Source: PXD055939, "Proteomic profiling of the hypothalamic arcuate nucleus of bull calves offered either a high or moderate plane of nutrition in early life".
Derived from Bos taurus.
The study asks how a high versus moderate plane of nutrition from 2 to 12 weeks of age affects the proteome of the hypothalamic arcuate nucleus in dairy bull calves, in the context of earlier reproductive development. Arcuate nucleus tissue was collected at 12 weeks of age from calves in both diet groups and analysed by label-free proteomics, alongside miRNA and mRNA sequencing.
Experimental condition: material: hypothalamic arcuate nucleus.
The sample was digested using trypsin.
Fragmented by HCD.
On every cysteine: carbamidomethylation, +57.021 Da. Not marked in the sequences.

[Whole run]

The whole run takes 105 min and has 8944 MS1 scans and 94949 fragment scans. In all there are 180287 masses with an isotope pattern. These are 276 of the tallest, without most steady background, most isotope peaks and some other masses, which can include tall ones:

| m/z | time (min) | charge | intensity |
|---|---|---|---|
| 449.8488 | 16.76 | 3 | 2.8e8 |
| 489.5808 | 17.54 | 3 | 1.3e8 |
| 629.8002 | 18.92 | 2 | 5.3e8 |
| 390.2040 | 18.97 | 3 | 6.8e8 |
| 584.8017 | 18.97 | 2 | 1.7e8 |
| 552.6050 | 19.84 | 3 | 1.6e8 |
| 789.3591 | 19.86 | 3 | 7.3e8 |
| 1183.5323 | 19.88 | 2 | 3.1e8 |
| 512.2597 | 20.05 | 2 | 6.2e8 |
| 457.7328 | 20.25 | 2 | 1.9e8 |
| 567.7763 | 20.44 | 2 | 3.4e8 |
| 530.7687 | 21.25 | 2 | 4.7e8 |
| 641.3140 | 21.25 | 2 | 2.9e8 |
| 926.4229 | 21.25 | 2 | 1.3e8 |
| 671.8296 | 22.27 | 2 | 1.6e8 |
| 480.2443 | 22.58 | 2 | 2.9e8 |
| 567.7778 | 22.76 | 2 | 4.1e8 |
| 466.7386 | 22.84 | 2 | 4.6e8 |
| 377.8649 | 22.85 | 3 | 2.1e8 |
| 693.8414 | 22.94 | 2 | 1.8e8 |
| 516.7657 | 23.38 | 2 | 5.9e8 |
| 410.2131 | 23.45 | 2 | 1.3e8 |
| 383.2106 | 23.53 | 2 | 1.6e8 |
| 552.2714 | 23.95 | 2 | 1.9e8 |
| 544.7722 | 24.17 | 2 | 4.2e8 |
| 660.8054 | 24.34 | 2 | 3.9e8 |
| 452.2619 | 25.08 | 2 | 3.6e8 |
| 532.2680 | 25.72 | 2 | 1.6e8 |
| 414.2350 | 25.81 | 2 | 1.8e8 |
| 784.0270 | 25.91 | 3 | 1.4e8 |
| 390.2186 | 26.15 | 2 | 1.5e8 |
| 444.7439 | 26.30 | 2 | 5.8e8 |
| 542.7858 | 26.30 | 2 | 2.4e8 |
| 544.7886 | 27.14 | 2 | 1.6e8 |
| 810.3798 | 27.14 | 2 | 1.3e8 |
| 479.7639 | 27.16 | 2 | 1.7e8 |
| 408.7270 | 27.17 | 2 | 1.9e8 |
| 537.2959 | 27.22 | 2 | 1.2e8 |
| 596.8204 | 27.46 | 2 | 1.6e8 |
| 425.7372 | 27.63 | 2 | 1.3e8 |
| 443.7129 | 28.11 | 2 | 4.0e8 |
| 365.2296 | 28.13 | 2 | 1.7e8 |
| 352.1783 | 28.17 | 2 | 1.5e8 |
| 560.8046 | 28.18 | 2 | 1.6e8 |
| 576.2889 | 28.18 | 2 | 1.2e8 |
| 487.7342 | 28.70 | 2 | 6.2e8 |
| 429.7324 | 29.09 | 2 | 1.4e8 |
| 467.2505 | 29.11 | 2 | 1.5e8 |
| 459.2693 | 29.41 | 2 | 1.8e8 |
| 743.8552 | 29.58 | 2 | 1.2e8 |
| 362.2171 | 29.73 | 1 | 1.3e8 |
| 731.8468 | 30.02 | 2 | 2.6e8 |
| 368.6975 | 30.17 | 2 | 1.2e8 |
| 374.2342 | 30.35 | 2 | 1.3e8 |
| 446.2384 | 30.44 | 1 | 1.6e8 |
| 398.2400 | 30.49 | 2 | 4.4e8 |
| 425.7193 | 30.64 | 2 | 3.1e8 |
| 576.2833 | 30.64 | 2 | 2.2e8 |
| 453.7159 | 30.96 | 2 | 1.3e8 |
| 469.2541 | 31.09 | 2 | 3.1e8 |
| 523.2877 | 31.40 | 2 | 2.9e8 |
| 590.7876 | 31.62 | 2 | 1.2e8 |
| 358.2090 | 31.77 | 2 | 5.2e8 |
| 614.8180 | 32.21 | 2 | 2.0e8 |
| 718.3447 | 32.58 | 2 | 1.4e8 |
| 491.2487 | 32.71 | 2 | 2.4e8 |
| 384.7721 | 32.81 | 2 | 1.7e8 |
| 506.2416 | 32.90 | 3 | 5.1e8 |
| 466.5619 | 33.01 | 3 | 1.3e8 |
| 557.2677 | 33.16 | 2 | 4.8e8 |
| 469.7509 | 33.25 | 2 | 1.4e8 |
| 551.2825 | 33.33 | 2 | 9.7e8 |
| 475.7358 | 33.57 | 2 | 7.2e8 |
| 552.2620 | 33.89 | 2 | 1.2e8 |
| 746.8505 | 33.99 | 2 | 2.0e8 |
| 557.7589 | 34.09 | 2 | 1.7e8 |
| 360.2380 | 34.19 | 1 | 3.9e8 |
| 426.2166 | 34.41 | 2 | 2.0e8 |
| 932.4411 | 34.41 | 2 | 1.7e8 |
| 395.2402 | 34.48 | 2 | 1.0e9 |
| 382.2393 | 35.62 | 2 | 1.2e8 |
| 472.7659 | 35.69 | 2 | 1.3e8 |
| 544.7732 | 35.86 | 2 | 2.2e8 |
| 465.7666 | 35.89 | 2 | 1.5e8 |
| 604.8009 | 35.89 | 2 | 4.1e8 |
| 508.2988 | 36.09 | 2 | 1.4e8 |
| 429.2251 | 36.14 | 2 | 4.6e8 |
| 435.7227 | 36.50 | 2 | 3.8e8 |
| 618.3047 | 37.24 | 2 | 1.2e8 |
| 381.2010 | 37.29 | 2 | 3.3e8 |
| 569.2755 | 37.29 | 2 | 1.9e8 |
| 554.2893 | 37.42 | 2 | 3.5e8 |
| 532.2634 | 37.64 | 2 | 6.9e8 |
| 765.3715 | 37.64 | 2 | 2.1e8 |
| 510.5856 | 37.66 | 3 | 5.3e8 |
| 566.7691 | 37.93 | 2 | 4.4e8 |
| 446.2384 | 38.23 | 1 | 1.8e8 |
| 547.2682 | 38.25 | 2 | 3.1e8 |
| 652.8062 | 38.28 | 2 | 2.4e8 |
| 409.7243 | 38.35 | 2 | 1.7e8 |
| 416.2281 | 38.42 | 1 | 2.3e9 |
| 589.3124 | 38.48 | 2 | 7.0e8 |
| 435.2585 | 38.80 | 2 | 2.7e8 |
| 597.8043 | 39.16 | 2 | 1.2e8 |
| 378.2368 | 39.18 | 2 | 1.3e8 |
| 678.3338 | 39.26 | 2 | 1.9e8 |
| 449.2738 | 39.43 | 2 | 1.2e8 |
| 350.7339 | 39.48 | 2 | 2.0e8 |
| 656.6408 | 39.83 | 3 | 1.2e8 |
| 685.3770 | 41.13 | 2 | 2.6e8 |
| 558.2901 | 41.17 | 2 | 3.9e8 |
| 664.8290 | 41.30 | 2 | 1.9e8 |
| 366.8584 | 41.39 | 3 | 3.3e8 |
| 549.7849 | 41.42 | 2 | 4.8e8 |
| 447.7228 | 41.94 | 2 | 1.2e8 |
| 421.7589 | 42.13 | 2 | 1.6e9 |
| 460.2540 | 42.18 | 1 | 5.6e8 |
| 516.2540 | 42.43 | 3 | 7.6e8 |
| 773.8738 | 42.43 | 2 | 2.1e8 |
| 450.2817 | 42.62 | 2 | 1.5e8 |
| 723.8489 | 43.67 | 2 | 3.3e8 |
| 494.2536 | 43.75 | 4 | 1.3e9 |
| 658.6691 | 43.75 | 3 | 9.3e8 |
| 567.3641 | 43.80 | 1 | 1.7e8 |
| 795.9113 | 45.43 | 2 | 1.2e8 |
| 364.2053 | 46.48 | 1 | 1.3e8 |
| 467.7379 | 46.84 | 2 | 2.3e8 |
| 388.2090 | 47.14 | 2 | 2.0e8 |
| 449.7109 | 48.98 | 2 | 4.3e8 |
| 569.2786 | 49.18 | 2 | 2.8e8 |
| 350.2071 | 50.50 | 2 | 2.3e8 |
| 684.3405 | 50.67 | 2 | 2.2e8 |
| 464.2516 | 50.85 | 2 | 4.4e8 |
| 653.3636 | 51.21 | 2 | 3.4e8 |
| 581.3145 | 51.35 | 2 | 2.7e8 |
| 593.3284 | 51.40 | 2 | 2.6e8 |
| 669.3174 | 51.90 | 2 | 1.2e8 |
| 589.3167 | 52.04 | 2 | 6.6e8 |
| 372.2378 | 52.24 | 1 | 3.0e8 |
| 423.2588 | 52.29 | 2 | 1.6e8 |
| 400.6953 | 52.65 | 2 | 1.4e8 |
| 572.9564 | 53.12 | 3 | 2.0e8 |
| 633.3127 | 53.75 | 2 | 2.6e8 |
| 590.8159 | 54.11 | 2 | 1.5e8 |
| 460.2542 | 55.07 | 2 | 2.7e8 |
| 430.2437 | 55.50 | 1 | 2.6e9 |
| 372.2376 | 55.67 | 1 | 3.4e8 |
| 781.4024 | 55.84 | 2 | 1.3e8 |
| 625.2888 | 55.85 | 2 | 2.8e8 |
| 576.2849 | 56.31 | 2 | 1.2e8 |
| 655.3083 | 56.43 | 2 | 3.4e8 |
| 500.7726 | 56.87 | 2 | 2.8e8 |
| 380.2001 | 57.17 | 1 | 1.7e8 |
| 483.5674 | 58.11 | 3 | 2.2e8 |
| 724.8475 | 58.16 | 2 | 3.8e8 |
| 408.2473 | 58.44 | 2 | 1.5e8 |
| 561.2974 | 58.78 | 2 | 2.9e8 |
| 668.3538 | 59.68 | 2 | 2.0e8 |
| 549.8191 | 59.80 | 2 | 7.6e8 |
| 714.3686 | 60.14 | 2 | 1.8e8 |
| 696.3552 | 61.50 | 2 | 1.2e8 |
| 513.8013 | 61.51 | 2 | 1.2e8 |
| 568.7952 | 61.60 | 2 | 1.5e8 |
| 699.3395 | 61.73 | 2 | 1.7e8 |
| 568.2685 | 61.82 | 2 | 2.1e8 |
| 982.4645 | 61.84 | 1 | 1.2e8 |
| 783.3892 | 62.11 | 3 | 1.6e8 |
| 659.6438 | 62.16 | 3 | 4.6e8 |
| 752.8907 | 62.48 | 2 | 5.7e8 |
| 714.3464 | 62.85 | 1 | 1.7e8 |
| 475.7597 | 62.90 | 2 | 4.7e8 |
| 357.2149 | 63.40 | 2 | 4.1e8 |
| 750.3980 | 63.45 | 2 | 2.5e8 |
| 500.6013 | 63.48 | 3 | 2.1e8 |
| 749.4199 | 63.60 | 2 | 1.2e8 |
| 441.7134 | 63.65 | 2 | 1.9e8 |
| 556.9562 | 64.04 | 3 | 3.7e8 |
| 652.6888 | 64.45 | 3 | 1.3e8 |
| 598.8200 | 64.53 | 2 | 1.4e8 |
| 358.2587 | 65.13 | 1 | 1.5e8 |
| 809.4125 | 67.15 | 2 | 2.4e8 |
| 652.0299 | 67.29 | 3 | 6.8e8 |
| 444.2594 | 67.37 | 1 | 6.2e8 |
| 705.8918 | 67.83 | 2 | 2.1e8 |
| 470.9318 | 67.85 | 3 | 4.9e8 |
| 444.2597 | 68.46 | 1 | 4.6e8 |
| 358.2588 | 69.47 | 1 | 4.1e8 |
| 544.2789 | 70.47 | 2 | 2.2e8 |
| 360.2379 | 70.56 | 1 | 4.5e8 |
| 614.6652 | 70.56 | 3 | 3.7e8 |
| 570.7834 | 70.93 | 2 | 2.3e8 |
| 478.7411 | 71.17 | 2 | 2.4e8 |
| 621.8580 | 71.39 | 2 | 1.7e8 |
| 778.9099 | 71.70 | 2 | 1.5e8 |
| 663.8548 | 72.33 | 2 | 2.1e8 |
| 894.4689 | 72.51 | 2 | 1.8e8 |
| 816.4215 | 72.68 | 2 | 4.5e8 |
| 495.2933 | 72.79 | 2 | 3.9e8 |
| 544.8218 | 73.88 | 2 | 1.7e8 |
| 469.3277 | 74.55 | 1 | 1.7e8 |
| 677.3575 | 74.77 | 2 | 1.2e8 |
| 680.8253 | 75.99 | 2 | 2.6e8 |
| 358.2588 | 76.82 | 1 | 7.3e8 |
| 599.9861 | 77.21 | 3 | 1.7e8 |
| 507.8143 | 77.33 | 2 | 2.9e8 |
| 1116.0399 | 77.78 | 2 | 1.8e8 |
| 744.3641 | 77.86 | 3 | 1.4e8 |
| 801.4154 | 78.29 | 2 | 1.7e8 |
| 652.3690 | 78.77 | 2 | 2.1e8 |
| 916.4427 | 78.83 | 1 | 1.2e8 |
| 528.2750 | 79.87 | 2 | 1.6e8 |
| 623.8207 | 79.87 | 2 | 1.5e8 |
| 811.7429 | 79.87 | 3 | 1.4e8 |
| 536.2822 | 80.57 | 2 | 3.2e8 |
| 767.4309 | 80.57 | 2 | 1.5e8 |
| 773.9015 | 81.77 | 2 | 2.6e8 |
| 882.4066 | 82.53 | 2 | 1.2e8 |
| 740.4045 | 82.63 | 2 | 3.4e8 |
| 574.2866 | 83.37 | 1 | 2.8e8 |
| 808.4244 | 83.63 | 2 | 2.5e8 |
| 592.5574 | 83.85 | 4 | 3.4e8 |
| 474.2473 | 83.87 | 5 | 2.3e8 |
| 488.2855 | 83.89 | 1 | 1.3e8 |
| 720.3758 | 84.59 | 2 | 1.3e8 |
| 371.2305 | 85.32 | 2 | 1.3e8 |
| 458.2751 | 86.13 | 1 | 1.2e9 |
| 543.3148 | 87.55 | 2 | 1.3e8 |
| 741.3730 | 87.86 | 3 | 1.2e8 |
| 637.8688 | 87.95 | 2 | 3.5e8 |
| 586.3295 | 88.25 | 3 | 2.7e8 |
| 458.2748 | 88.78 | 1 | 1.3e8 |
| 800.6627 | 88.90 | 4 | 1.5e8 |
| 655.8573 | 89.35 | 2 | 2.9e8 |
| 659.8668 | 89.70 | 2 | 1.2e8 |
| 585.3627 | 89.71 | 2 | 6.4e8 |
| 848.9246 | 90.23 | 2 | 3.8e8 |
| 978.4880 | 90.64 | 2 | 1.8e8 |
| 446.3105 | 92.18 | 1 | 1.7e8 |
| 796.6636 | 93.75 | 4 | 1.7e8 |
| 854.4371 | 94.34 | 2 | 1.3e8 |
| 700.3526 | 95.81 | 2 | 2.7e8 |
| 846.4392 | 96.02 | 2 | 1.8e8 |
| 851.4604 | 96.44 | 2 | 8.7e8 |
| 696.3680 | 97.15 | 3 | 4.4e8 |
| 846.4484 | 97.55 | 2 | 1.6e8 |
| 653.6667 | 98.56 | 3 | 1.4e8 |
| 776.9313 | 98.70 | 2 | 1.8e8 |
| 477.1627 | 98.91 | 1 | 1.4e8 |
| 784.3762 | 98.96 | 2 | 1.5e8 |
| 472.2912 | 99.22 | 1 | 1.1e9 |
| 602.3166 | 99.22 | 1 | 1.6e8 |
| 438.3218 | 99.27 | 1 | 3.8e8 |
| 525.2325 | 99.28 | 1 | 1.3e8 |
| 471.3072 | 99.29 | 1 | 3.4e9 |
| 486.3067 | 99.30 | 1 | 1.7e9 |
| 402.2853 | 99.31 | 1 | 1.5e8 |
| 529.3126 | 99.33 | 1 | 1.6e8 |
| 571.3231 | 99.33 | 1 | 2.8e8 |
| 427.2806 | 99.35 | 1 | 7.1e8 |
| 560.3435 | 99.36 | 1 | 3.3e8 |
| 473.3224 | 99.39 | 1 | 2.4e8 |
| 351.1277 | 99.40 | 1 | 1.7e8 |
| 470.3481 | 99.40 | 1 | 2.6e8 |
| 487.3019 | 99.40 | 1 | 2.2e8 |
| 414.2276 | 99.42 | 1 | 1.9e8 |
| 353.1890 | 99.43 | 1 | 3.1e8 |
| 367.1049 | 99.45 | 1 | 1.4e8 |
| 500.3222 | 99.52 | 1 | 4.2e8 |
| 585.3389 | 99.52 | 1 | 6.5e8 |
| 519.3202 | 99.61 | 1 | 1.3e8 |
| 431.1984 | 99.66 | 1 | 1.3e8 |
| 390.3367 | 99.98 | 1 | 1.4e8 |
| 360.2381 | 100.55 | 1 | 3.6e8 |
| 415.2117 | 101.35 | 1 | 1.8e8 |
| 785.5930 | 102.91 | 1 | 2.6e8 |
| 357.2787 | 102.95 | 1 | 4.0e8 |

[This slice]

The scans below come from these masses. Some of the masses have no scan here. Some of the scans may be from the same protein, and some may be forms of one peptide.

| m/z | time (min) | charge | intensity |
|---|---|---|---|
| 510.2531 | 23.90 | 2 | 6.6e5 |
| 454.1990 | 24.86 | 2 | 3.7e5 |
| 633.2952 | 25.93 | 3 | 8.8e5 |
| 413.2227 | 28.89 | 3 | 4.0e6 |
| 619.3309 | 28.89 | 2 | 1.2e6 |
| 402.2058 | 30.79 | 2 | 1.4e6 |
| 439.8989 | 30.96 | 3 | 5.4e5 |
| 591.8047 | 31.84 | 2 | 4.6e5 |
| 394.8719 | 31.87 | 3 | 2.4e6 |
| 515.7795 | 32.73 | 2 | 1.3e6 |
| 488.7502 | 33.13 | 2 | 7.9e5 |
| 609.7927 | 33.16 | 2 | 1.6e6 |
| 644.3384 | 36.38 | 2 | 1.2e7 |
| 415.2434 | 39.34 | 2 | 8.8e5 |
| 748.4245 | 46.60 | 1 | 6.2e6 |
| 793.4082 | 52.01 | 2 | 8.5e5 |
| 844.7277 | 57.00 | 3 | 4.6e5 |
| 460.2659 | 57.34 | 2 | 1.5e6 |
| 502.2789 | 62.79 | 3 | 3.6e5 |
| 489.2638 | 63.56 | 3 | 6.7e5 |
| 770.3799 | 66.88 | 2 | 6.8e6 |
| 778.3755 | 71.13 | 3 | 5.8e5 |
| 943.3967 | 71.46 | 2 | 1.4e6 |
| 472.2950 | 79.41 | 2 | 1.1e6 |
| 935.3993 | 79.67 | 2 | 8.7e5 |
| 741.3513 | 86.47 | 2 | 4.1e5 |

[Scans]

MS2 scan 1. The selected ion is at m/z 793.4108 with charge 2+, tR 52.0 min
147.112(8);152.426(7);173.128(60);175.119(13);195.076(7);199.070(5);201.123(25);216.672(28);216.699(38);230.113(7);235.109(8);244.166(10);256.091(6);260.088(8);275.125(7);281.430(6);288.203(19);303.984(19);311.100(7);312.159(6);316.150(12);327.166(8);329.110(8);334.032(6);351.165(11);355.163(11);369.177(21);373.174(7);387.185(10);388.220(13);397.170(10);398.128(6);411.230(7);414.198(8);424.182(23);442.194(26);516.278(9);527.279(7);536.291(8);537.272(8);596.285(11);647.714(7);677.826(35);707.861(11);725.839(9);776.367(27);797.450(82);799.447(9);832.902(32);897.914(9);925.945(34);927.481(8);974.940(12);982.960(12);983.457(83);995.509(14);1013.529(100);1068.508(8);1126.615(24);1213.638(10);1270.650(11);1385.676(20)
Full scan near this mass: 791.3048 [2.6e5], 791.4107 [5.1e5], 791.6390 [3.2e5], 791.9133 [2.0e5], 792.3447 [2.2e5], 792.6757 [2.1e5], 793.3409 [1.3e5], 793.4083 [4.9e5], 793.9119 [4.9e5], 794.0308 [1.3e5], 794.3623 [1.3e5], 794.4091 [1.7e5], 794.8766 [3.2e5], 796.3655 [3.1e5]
Potential peptides: {"SIDGSISEPLAQGSPK": "99%"}
From: Endoplasmic reticulum transmembrane helix translocase (ATP13A1, F1MYA8)
Peak annotations: 1013.53 is y10, 797.45 is y8, 173.13 is a2, 442.19 is b5-H2O, 201.12 is b2, 1126.62 is y11, 1385.68 is y14, 995.51 is y10-H2O, 388.22 is y4, 316.15 is b3, 1270.65 is y13, 355.16 is b4-H2O, 244.17 is y2, 1213.64 is y12, 516.28 is y5, 147.11 is y1, 260.09 is internal DGS, 373.17 is b4

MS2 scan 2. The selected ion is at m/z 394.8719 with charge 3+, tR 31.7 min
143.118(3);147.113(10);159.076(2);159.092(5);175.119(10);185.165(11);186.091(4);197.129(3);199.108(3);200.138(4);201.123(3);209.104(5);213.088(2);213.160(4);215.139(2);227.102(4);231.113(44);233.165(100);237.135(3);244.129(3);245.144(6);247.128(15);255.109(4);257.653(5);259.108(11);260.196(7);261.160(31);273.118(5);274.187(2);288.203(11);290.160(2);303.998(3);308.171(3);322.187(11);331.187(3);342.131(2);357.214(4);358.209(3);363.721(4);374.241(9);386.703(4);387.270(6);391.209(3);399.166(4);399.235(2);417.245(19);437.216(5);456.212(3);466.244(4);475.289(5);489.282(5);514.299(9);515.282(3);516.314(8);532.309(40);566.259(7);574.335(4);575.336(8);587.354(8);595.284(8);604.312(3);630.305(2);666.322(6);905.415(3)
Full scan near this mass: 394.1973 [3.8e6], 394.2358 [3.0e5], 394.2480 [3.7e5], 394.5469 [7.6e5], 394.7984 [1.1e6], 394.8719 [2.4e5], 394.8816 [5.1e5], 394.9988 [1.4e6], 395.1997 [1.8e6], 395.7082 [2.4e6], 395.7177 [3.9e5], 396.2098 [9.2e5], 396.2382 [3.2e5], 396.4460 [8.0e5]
Potential peptides: {"VHGPQQVDFR": "90%"}
From: Myosin light chain kinase, smooth muscle (MYLK, Q28824)
Peak annotations: 322.19 is y2, 175.12 is y1, 437.22 is y3, 237.14 is b2, 391.21 is b4, 630.31 is b6-NH3

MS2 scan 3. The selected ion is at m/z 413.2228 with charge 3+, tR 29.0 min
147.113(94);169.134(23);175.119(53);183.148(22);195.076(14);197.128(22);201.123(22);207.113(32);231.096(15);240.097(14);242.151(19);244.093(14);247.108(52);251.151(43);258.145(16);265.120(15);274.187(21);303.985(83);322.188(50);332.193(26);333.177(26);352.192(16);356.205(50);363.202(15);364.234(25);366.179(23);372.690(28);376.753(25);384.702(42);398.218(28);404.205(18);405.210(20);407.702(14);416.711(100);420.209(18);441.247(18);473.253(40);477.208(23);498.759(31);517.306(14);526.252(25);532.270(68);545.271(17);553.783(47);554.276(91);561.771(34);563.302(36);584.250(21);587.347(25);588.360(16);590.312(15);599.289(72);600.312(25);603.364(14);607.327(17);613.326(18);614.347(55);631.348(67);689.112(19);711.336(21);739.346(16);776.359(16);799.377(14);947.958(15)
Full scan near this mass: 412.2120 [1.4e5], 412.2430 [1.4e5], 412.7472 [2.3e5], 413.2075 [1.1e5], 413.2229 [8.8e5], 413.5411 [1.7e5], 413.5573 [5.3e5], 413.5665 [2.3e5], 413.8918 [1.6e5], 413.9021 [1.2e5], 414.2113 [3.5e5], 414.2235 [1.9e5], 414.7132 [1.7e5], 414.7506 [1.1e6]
Potential peptides: {"LQDLHVAEGQK": "99%"}
From: Myosin light chain kinase, smooth muscle (MYLK, Q28824)
Peak annotations: 147.11 is y1, 554.28 is y10-NH3 2+, 532.27 is y5, 631.35 is y6, 553.78 is y10-H2O 2+, 384.70 is y7 2+, 498.76 is y9 2+, 332.19 is y3, 366.18 is internal DLH, 242.15 is b2, 613.33 is y6-H2O, 441.25 is y8 2+, 607.33 is b5, 258.15 is y2-NH3

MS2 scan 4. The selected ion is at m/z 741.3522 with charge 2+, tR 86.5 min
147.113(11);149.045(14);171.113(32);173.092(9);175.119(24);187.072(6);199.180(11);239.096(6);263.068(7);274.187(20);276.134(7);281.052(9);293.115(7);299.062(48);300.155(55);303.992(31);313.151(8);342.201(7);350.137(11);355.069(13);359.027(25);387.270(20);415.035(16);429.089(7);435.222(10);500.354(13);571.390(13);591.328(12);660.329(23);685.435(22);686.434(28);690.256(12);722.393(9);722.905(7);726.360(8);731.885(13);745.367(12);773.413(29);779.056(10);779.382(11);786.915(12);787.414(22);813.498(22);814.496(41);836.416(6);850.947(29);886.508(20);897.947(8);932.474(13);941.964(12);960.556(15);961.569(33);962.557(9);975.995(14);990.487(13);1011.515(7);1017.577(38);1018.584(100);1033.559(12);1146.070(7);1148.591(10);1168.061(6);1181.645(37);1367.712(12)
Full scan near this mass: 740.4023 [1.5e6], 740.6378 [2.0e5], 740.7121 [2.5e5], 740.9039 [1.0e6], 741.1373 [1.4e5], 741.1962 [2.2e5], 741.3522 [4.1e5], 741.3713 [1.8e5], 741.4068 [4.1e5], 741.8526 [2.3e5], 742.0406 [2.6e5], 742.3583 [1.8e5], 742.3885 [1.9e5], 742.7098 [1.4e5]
Potential peptides: {"ADM(ox)DFLLNELER": "90%"}
From: Cysteine sulfinic acid decarboxylase (CSAD, A0AAA9T8U5)
Peak annotations: 773.41 is y6, 175.12 is y1, 660.33 is y5, 886.51 is y7, 1033.56 is y8, 1148.59 is y9, 187.07 is b2
Probably co-isolated: LGEYGFQNALIVR/2 at m/z 740.40, with 171.11 is b2, 274.19 is y2, 300.16 is b3, 387.27 is y3, 500.35 is y4, 571.39 is y5, 685.44 is y6, 813.50 is y7, 960.56 is y8, 1017.58 is y9

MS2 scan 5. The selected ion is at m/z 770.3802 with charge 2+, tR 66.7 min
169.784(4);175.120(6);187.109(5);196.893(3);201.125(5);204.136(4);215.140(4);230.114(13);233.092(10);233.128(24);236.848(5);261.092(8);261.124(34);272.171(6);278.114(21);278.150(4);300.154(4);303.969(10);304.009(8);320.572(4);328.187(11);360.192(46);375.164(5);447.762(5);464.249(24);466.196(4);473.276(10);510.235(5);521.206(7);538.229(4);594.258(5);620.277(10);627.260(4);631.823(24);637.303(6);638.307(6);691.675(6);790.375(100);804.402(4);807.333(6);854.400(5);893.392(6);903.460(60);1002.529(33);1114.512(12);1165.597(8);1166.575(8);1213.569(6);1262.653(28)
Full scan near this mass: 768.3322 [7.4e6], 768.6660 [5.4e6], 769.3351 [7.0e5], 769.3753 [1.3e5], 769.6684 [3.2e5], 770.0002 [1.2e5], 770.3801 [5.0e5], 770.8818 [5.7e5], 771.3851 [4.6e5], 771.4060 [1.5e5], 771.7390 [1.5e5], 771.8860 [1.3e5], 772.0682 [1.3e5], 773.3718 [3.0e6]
Potential peptides: {"YNPYVLPVQ(deam)CTGK": "60%"}
From: Sodium/potassium-transporting ATPase subunit beta (ATP1B1, G3MWR4), if the peptide is right
Peak annotations: 790.38 is y7, 903.46 is y8, 360.19 is internal PYV, 261.12 is internal PY, 1002.53 is y9, 1262.65 is y11, 631.82 is y11 2+, 233.13 is internal PY-CO, 278.11 is b2, 620.28 is b5-NH3, 473.28 is internal PYVL, 1165.60 is y10, 261.09 is b2-NH3, 521.21 is b4-NH3, 637.30 is b5, 594.26 is y5, 510.24 is a4, 375.16 is b3, 187.11 is y2-NH3, 538.23 is b4, 204.14 is y2

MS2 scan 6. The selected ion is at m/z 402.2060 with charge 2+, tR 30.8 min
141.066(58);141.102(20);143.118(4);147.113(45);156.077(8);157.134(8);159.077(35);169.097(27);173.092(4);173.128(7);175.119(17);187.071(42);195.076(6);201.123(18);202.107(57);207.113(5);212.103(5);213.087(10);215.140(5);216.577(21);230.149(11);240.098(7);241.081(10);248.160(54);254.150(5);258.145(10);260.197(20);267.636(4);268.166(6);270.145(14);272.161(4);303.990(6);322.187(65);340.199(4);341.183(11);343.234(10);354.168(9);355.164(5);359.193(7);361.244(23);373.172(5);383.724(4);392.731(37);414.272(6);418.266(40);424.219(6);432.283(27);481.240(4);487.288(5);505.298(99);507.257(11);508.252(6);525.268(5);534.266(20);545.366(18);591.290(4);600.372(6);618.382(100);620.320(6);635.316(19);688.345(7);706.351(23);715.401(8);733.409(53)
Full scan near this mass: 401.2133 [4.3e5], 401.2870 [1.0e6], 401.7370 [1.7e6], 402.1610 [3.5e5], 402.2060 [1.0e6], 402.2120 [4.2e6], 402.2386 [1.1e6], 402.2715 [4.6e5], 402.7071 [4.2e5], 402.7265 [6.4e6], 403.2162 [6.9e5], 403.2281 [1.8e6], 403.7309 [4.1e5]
Potential peptides: {"PATPDFR": "95%"}
From: Myosin light chain kinase, smooth muscle (MYLK, Q28824)
Peak annotations: 322.19 is y2, 169.10 is b2, 706.35 is y6, 534.27 is y4, 141.10 is a2, 635.32 is y5, 175.12 is y1, 270.15 is b3, 688.35 is y6-H2O, 267.64 is y4 2+

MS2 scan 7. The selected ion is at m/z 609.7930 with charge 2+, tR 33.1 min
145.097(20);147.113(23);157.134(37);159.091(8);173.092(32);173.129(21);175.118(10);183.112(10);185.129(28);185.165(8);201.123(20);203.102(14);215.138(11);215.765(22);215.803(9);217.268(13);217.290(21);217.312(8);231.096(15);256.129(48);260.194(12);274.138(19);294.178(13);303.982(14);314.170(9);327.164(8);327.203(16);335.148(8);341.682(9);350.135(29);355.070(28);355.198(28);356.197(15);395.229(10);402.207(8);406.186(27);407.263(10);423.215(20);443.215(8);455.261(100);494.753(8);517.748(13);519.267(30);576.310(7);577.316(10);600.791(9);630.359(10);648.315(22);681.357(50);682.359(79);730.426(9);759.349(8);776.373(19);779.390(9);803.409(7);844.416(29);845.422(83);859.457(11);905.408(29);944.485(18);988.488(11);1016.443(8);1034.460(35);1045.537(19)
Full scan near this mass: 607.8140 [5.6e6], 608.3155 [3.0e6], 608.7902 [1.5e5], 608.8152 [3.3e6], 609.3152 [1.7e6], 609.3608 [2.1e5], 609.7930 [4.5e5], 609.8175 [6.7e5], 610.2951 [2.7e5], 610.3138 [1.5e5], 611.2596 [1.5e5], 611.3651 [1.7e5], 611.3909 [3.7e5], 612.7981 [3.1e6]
Potential peptides: {"ALEEQEIACR": "99%"}
From: Procollagen galactosyltransferase 1 (COLGALT1, A5PK45)
Peak annotations: 157.13 is a2, 1034.46 is y8, 519.27 is y4, 905.41 is y7, 185.13 is b2, 406.19 is y3, 648.32 is y5, 776.37 is y6, 175.12 is y1, 600.79 is prec-H2O 2+, 314.17 is b3, 335.15 is y2, 1016.44 is y8-H2O, 443.22 is b4, 759.35 is y6-NH3
Probably co-isolated: TATVYPEPPNK/2 at m/z 608.81, with 147.11 is y1, 173.09 is b2, 274.14 is b3, 455.26 is y4, 681.36 is y6, 844.42 is y7

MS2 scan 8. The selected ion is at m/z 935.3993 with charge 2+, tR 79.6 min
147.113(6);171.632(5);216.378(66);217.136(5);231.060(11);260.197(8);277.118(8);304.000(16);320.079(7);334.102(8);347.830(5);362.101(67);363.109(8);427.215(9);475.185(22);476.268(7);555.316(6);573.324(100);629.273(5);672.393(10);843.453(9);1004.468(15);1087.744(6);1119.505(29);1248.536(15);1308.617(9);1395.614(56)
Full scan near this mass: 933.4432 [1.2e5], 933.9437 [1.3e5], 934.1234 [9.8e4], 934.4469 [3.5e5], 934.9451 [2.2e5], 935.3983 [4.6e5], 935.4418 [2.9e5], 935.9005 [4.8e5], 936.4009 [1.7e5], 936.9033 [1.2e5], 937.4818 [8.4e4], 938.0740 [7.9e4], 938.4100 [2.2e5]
Potential peptides: {"DDMIFEDCGN(deam)VPSELK": "95%"}
From: Sodium/potassium-transporting ATPase subunit beta (ATP1B1, G3MWR4)
Peak annotations: 573.32 is y5, 362.10 is b3, 1395.61 is y12, 1119.51 is y10, 475.19 is b4, 1248.54 is y11, 1004.47 is y9, 231.06 is b2, 672.39 is y6, 427.22 is internal PSEL, 277.12 is internal FE, 260.20 is y2, 334.10 is a3, 476.27 is y4, 555.32 is y5-H2O, 147.11 is y1

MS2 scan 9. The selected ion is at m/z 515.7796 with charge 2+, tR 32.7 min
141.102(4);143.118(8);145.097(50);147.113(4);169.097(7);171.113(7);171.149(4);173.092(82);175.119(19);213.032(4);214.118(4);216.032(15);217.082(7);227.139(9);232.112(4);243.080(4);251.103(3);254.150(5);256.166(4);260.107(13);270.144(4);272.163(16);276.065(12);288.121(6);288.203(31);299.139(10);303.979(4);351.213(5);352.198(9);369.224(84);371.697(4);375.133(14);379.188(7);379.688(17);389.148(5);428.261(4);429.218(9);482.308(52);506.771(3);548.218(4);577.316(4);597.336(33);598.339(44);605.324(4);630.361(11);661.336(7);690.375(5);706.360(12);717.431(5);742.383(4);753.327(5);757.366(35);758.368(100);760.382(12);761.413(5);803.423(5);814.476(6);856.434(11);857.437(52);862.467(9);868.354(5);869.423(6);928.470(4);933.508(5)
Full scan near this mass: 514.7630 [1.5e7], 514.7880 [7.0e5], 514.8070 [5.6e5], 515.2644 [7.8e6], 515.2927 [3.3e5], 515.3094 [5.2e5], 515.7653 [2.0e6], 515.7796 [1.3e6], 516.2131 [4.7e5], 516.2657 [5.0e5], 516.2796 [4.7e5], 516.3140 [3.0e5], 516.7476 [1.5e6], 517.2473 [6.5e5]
Potential peptides: {"SEAITTPGVR": "90%"}
From: E3 ubiquitin-protein ligase MYCBP2 (MYCBP2, A0AAA9SEE8)
Peak annotations: 757.37 is b8, 175.12 is y1, 630.36 is y6, 856.43 is b9, 217.08 is b2, 288.12 is b3, 814.48 is y8, 428.26 is y4, 506.77 is prec-H2O 2+

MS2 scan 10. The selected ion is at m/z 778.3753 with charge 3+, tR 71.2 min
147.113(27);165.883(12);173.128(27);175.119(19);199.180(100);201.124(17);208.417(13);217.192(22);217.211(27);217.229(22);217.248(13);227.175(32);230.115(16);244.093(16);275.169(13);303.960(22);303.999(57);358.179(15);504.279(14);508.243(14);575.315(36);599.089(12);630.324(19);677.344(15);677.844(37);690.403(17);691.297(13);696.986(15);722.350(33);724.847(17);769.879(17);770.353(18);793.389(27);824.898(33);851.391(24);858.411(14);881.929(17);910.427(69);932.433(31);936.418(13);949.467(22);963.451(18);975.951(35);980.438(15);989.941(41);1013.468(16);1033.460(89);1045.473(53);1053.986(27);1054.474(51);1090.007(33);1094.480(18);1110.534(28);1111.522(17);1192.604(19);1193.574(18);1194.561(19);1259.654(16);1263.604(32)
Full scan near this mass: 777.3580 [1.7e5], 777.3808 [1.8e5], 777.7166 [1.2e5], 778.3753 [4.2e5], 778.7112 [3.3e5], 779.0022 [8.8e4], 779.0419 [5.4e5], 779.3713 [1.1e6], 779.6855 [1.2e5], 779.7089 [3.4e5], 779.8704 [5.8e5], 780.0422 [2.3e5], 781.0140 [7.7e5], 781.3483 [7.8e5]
Potential peptides: {"ILQDYIEHQVDDAAM(ox)ASAAQK": "99%"}
From: Asparagine synthetase [glutamine-hydrolyzing] (ASNS, Q1LZA3)
Peak annotations: 199.18 is a2, 1045.47 is y19-NH3 2+, 989.94 is y18 2+, 677.84 is b11 2+, 575.32 is y6, 722.35 is y7, 227.18 is b2, 932.43 is y17 2+, 1053.99 is y19 2+, 793.39 is y8, 147.11 is y1, 1094.48 is y11, 230.12 is internal ASA, 504.28 is y5, 275.17 is y2

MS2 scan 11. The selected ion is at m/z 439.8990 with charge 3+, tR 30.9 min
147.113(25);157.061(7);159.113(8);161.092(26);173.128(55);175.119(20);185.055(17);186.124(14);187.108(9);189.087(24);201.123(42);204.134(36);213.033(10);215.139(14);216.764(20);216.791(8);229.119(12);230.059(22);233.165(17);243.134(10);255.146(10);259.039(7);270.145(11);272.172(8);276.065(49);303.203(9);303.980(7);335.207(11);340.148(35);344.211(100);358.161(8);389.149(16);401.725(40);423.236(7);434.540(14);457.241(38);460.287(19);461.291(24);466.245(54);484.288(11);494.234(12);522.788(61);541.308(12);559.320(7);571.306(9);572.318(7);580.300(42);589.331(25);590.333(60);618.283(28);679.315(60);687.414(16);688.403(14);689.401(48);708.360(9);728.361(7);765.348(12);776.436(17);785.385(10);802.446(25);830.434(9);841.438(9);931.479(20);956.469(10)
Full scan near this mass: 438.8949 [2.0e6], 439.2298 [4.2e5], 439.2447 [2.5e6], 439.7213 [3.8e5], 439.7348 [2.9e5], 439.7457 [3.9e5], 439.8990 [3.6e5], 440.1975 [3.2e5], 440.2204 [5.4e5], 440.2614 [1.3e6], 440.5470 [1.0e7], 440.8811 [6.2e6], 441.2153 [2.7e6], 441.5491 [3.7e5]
Potential peptides: none found
Some peaks fit a peptide that may have been co-isolated: CDLEDERVVGK/3 at m/z 440.55, with 147.11 is y1, 204.13 is y2, 276.07 is b2, 303.20 is y3, 389.15 is b3, 687.41 is y6, 802.45 is y7, 931.48 is y8

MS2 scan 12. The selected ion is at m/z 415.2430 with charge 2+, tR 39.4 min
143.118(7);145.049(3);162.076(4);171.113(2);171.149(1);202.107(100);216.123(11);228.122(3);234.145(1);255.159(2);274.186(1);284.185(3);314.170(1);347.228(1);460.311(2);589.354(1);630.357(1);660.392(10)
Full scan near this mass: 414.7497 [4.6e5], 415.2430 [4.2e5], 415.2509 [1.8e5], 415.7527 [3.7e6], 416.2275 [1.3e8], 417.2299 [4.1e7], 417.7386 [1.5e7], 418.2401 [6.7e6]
Potential peptides: {"GGASPLSLK": "90%"}
From: DNA polymerase alpha subunit B (POLA2, Q58D13)
Peak annotations: 460.31 is y4, 347.23 is y3

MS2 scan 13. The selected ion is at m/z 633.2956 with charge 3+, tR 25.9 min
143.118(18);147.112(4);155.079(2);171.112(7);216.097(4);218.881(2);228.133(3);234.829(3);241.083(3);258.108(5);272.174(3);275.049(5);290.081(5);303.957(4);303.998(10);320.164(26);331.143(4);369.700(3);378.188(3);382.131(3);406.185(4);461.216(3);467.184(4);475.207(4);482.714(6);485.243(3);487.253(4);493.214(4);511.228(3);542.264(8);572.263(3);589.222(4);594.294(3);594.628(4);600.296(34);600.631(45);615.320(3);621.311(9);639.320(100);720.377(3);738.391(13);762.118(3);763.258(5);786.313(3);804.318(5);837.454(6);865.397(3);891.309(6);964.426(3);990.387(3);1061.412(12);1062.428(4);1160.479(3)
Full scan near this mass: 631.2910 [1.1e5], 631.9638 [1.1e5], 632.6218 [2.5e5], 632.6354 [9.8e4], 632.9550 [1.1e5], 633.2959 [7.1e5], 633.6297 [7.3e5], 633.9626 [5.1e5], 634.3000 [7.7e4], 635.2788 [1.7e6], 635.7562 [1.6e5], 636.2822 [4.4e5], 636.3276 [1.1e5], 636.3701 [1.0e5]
Potential peptides: {"AVCEESQEQVVPGGGHSK": "99%"}
From: Tachykinin-3 (TAC3, P08858)
Peak annotations: 639.32 is y7, 320.16 is y7 2+, 143.12 is a2, 738.39 is y8, 1061.41 is b9, 621.31 is y7-H2O, 542.26 is y6, 171.11 is b2, 837.45 is y9, 258.11 is internal QE, 804.32 is b7, 290.08 is internal CE, 589.22 is b5, 493.21 is internal PGGGHS, 216.10 is internal SQ, 406.19 is internal PGGGH, 147.11 is y1, 331.14 is b3, 720.38 is y8-H2O, 1160.48 is b10, 485.24 is y5, 786.31 is b7-H2O, 369.70 is y8 2+, 228.13 is internal QV, 155.08 is internal PG

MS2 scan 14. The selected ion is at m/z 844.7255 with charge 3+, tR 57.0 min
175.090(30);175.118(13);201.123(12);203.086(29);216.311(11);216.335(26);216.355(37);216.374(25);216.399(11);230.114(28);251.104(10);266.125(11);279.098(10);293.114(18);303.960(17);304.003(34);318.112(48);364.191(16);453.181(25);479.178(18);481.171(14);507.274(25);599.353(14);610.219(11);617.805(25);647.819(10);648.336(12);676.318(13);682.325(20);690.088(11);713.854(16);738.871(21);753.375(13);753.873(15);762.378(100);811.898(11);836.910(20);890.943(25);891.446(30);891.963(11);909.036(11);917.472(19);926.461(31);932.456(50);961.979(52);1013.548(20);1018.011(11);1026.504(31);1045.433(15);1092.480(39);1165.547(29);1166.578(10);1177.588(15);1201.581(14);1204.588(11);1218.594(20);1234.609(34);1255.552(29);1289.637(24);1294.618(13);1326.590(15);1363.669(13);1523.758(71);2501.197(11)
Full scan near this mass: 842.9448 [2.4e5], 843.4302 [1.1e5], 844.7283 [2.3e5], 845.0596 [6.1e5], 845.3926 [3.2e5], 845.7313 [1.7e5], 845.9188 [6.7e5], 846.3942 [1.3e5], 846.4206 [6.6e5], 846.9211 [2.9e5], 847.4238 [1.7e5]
Potential peptides: {"MADYEAASAVPHATAEQLETSPSR": "99%"}
From: Mitochondrial import inner membrane translocase subunit Tim10 B (TIMM10B, Q3SZW4)
Peak annotations: 762.38 is y14 2+, 1523.76 is y14, 961.98 is y19 2+, 318.11 is b3, 1026.50 is y20 2+, 926.46 is y18 2+, 891.45 is y17 2+ M+1, 175.09 is a2, 203.09 is b2, 1165.55 is y22 2+, 230.11 is internal AAS, 890.94 is y17 2+, 453.18 is a4, 1289.64 is y12, 1218.59 is y11, 917.47 is y8, 293.11 is internal YE, 479.18 is internal ADYE, 713.85 is y13 2+, 753.87 is y14-NH3 2+, 481.17 is b4, 1201.58 is y11-NH3, 753.38 is y14-H2O 2+, 676.32 is y6, 175.12 is y1, 610.22 is b5, 811.90 is y15 2+, 279.10 is internal DY, 251.10 is internal DY-CO

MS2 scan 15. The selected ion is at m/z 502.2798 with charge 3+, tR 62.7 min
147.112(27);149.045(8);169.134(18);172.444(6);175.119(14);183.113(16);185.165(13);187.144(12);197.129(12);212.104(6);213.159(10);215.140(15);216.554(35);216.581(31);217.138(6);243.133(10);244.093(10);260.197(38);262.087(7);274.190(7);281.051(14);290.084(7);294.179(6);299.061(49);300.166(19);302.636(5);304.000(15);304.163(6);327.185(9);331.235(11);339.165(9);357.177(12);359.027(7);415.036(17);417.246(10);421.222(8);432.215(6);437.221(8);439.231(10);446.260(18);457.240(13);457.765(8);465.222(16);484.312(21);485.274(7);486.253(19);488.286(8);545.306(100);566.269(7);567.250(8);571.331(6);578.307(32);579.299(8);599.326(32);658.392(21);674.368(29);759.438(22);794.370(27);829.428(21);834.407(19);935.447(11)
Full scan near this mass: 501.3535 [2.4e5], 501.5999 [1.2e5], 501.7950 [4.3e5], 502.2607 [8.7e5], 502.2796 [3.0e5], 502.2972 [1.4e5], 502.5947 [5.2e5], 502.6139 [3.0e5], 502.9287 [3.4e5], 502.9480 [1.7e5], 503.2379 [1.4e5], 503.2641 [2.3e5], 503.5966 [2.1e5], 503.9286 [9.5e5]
Potential peptides: {"NAAHALPATLGALER": "99%"}
From: Procollagen galactosyltransferase 1 (COLGALT1, A5PK45)
Peak annotations: 545.31 is y5, 578.31 is b6, 759.44 is y7, 658.39 is y6, 829.43 is b9-H2O, 465.22 is b5, 175.12 is y1, 417.25 is y3, 488.29 is y4, 304.16 is y2

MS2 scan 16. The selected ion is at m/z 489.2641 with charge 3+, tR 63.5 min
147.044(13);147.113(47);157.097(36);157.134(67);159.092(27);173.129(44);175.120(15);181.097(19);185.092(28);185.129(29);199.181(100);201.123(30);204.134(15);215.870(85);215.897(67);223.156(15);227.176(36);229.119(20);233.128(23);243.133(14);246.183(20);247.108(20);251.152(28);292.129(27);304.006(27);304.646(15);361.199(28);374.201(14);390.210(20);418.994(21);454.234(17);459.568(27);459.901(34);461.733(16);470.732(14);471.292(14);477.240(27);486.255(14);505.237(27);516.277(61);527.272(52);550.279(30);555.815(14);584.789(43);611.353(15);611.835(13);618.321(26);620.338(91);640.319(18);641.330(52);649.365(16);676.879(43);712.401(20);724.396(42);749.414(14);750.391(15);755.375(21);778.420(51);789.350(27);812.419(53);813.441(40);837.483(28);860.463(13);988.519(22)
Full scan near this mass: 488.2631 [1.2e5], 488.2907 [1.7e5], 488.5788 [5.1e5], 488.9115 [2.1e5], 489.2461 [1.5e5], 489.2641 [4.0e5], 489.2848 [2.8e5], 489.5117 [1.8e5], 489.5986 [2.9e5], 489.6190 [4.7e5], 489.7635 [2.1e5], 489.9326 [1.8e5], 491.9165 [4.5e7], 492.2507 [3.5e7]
Potential peptides: {"ALLDLQGHLDGASR": "99%"}
From: Rab11 family-interacting protein 5 (RAB11FIP5, E1BNE5)
Peak annotations: 157.13 is a2, 527.27 is y10 2+, 641.33 is y12 2+, 584.79 is y11 2+, 185.13 is b2, 505.24 is y5, 618.32 is y6, 755.38 is y7, 390.21 is y4, 461.73 is y9-H2O 2+, 175.12 is y1, 470.73 is y9 2+

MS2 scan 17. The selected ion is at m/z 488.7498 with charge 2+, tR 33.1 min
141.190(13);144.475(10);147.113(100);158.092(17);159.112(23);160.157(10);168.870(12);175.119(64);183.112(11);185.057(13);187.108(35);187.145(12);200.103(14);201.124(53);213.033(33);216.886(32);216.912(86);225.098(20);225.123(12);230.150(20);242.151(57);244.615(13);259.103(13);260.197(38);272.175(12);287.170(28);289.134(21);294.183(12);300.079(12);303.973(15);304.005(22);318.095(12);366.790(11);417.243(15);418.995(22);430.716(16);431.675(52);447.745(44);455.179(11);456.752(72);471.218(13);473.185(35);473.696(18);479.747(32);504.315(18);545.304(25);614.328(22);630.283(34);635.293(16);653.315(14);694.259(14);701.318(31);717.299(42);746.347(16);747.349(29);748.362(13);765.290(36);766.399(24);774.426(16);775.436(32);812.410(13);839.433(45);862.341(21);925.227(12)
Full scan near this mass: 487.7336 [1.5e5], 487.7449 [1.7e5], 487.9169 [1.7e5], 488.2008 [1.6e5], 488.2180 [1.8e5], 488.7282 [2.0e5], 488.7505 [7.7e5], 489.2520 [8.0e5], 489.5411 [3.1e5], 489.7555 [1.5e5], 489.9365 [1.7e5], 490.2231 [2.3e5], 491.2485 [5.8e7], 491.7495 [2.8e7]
Potential peptides: {"HSM(ox)TPFLK": "99%"}
From: Asparagine synthetase [glutamine-hydrolyzing] (ASNS, Q1LZA3)
Peak annotations: 147.11 is y1, 456.75 is prec-CH4SO 2+, 839.43 is y7, 717.30 is b6, 260.20 is y2, 473.19 is b4, 775.44 is y7-CH4SO, 479.75 is prec-H2O 2+, 225.10 is b2, 504.32 is y4, 294.18 is y5-H2O 2+

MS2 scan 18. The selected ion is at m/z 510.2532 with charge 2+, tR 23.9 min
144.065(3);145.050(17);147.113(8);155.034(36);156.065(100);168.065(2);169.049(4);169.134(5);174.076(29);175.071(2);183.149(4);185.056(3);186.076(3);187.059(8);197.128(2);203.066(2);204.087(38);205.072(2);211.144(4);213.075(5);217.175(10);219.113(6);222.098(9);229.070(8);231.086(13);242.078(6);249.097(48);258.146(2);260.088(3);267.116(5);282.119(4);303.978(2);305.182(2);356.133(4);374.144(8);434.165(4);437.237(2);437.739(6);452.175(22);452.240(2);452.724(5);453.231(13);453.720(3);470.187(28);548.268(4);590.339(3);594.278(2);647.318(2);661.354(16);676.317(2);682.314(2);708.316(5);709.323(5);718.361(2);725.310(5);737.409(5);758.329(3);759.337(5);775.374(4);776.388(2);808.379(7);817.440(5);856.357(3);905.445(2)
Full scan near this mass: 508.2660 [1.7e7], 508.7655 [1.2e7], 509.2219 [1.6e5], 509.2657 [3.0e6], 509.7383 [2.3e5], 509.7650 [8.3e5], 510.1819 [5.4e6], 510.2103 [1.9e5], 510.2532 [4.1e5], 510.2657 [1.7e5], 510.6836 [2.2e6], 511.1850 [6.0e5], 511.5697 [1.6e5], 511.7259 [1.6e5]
Potential peptides: {"DSGVLDQSAK": "90%"}
From: Rab11 family-interacting protein 5 (RAB11FIP5, E1BNE5)
Peak annotations: 661.35 is y6, 147.11 is y1, 242.08 is b3-H2O, 817.44 is y8, 548.27 is y5, 260.09 is b3, 185.06 is b2-H2O, 175.07 is a2, 203.07 is b2, 305.18 is y3

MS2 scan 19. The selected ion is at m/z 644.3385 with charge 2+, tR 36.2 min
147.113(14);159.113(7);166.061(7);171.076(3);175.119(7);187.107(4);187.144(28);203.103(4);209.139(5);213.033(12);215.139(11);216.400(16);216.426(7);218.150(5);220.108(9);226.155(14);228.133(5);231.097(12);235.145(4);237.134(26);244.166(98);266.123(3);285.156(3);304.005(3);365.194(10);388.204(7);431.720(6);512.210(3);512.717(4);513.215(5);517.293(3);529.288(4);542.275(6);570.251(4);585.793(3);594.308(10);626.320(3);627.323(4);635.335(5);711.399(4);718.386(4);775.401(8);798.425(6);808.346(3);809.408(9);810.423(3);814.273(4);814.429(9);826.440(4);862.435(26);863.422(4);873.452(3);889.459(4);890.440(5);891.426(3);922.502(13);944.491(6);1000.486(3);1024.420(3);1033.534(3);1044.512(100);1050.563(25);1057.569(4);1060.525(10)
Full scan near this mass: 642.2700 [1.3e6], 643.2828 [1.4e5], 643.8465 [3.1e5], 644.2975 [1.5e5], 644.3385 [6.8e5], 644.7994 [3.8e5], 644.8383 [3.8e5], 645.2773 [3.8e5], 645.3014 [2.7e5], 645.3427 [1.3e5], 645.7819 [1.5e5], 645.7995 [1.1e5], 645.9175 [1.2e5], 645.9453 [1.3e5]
Potential peptides: {"TEIAFRPNDPK": "99%"}
From: Sodium/potassium-transporting ATPase subunit beta (ATP1B1, G3MWR4)
Peak annotations: 1044.51 is b9, 244.17 is y2, 226.16 is y2-H2O, 147.11 is y1, 231.10 is b2, 798.43 is b7-NH3, 944.49 is y8, 635.34 is prec-H2O 2+, 1057.57 is y9, 718.39 is b6, 203.10 is a2, 529.29 is y9 2+, 873.45 is y7

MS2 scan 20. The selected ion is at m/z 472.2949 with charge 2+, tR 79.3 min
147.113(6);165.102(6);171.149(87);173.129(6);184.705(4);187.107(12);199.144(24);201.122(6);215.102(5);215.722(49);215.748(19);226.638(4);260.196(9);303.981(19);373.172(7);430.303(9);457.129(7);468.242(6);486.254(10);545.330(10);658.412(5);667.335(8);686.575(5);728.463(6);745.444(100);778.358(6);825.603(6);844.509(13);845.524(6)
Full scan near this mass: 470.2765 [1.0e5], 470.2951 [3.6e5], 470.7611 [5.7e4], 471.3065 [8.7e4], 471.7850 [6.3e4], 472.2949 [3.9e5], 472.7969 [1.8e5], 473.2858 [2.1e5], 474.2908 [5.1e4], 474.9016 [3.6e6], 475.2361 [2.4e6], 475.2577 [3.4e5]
Potential peptides: {"VVSLDGLLK": "99%"}
From: Tachykinin-3 (TAC3, P08858)
Peak annotations: 745.44 is y7, 171.15 is a2, 199.14 is b2, 844.51 is y8, 187.11 is internal VS, 545.33 is y5, 260.20 is y2, 430.30 is y4, 373.17 is internal SLDG, 201.12 is internal SL, 147.11 is y1, 173.13 is internal SL-CO, 658.41 is y6

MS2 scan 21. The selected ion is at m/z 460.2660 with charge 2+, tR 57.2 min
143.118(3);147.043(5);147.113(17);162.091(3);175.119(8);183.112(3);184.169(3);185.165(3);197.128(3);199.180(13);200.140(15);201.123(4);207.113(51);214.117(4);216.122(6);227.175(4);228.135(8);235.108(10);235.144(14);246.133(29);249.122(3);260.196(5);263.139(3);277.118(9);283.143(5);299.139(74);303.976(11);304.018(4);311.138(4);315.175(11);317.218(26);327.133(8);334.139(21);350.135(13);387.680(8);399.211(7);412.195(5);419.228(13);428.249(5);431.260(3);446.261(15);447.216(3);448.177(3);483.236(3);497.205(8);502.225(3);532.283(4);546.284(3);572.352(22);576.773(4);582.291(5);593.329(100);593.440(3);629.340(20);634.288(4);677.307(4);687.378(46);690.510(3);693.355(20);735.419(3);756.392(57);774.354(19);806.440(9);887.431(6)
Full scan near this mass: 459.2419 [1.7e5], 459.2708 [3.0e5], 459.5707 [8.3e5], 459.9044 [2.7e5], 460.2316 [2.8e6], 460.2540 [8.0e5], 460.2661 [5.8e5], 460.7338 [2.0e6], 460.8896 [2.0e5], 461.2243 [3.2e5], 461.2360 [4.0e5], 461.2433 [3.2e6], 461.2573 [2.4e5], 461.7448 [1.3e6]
Potential peptides: {"ILFDNAVK": "99%"}
From: Asparagine synthetase [glutamine-hydrolyzing] (ASNS, Q1LZA3)
Peak annotations: 756.39 is b7-NH3, 317.22 is y3, 693.36 is y6, 147.11 is y1, 199.18 is a2, 806.44 is y7, 227.18 is b2, 431.26 is y4, 546.28 is y5

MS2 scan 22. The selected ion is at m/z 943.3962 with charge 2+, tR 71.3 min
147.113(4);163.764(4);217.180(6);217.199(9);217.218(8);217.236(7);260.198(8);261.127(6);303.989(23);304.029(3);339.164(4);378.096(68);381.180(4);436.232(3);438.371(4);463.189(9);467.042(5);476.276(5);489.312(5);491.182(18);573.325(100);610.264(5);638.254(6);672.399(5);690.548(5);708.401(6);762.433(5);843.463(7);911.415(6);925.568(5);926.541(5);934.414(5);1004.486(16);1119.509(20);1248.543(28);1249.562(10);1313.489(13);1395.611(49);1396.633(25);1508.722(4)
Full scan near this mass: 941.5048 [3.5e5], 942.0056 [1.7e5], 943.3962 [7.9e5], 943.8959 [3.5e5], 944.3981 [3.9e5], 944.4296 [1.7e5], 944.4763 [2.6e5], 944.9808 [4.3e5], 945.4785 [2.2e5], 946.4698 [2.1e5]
Against scan 8, this peptide measures about 15.99 Da heavier. The peaks in common include that scan's y2, y4, y5, y6, y9, y10, y11 and y12. Shifted by that mass: that scan's b3 to 378.10, b4 to 491.18.
Potential peptides: {"DDM(ox)IFEDCGN(deam)VPSELK": "95%"}
From: Sodium/potassium-transporting ATPase subunit beta (ATP1B1, G3MWR4)
Peak annotations: 573.33 is y5, 378.10 is b3, 1395.61 is y12, 1248.54 is y11, 1119.51 is y10, 491.18 is b4, 1004.49 is y9, 1313.49 is b11, 463.19 is a4, 260.20 is y2, 261.13 is internal M(ox)I, 638.25 is b5, 476.28 is y4, 934.41 is prec-H2O 2+, 672.40 is y6, 1508.72 is y13, 147.11 is y1

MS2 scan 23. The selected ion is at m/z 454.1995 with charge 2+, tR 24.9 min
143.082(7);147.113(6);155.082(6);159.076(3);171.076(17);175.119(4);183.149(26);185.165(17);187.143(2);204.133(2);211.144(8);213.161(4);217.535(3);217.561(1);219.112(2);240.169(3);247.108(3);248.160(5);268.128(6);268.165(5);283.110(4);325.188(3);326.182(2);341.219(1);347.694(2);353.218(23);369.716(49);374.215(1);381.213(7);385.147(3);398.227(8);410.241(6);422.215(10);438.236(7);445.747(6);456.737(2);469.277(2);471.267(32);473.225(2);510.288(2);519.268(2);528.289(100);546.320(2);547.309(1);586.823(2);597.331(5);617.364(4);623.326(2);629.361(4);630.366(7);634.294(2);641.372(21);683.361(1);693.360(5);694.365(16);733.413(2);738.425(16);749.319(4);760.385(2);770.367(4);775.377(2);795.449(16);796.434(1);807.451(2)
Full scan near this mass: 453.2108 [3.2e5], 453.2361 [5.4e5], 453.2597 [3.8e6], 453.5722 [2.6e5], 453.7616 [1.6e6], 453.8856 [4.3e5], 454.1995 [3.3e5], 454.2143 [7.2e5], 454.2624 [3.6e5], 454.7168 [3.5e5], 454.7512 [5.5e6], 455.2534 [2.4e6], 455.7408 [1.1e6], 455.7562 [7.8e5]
Potential peptides: {"SADDSWAR": "90%"}
From: Rab11 family-interacting protein 5 (RAB11FIP5, E1BNE5)
Peak annotations: 175.12 is y1, 749.32 is y6, 159.08 is b2, 519.27 is y4, 634.29 is y5

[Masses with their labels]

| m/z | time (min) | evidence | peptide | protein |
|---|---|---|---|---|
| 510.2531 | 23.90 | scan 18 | DSGVLDQSAK | RAB11FIP5 |
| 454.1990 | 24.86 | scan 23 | SADDSWAR | RAB11FIP5 |
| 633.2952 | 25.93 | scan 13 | AVCEESQEQVVPGGGHSK | TAC3 |
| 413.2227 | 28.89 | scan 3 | LQDLHVAEGQK | MYLK |
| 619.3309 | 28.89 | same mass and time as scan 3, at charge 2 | LQDLHVAEGQK | MYLK |
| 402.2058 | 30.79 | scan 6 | PATPDFR | MYLK |
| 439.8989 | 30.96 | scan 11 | unknown | - |
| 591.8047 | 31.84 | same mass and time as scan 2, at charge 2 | VHGPQQVDFR | MYLK |
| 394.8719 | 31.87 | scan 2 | VHGPQQVDFR | MYLK |
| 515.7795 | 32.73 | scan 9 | SEAITTPGVR | MYCBP2 |
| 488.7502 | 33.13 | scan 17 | HSM(ox)TPFLK | ASNS |
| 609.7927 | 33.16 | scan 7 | ALEEQEIACR | COLGALT1 |
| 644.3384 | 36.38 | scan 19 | TEIAFRPNDPK | ATP1B1 |
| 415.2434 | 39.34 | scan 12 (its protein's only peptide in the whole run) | GGASPLSLK | POLA2 (rests on one peptide) |
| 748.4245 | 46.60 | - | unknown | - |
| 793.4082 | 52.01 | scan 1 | SIDGSISEPLAQGSPK | ATP13A1 |
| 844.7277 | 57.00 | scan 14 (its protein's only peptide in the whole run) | MADYEAASAVPHATAEQLETSPSR | TIMM10B (rests on one peptide) |
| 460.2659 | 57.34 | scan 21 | ILFDNAVK | ASNS |
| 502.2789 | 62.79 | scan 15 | NAAHALPATLGALER | COLGALT1 |
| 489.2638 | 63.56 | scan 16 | ALLDLQGHLDGASR | RAB11FIP5 |
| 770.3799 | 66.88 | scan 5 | YNPYVLPVQ(deam)CTGK (uncertain) | ATP1B1, if the peptide is right |
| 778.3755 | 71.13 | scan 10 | ILQDYIEHQVDDAAM(ox)ASAAQK | ASNS |
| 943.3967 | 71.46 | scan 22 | DDM(ox)IFEDCGN(deam)VPSELK | ATP1B1 |
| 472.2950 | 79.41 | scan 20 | VVSLDGLLK | TAC3 |
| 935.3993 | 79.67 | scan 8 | DDMIFEDCGN(deam)VPSELK | ATP1B1 |
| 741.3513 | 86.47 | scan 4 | ADM(ox)DFLLNELER | CSAD |

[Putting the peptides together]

- Scans 2, 3 and 6: 3 peptides of Myosin light chain kinase, smooth muscle (MYLK, Q28824). These scans cover residues 23-32, 54-60 and 362-372 of its 1176 residues.
- Scans 7 and 15: 2 peptides of Procollagen galactosyltransferase 1 (COLGALT1, A5PK45). These scans cover residues 63-77 and 362-371 of its 623 residues.
- Scans 8, 19 and 22: 2 peptides of Sodium/potassium-transporting ATPase subunit beta (ATP1B1, G3MWR4). These scans cover residues 86-96 and 119-134 of its 303 residues. Scan 5 may belong here too.
- Scans 10, 17 and 21: 3 peptides of Asparagine synthetase [glutamine-hydrolyzing] (ASNS, Q1LZA3). These scans cover residues 169-176, 237-244 and 484-504 of its 561 residues.
- Scans 13 and 20: 2 peptides of Tachykinin-3 (TAC3, P08858). These scans cover residues 21-38 and 59-67 of its 126 residues.
- Scans 16, 18 and 23: 3 peptides of Rab11 family-interacting protein 5 (RAB11FIP5, E1BNE5). These scans cover residues 320-333, 382-389 and 1251-1260 of its 1317 residues.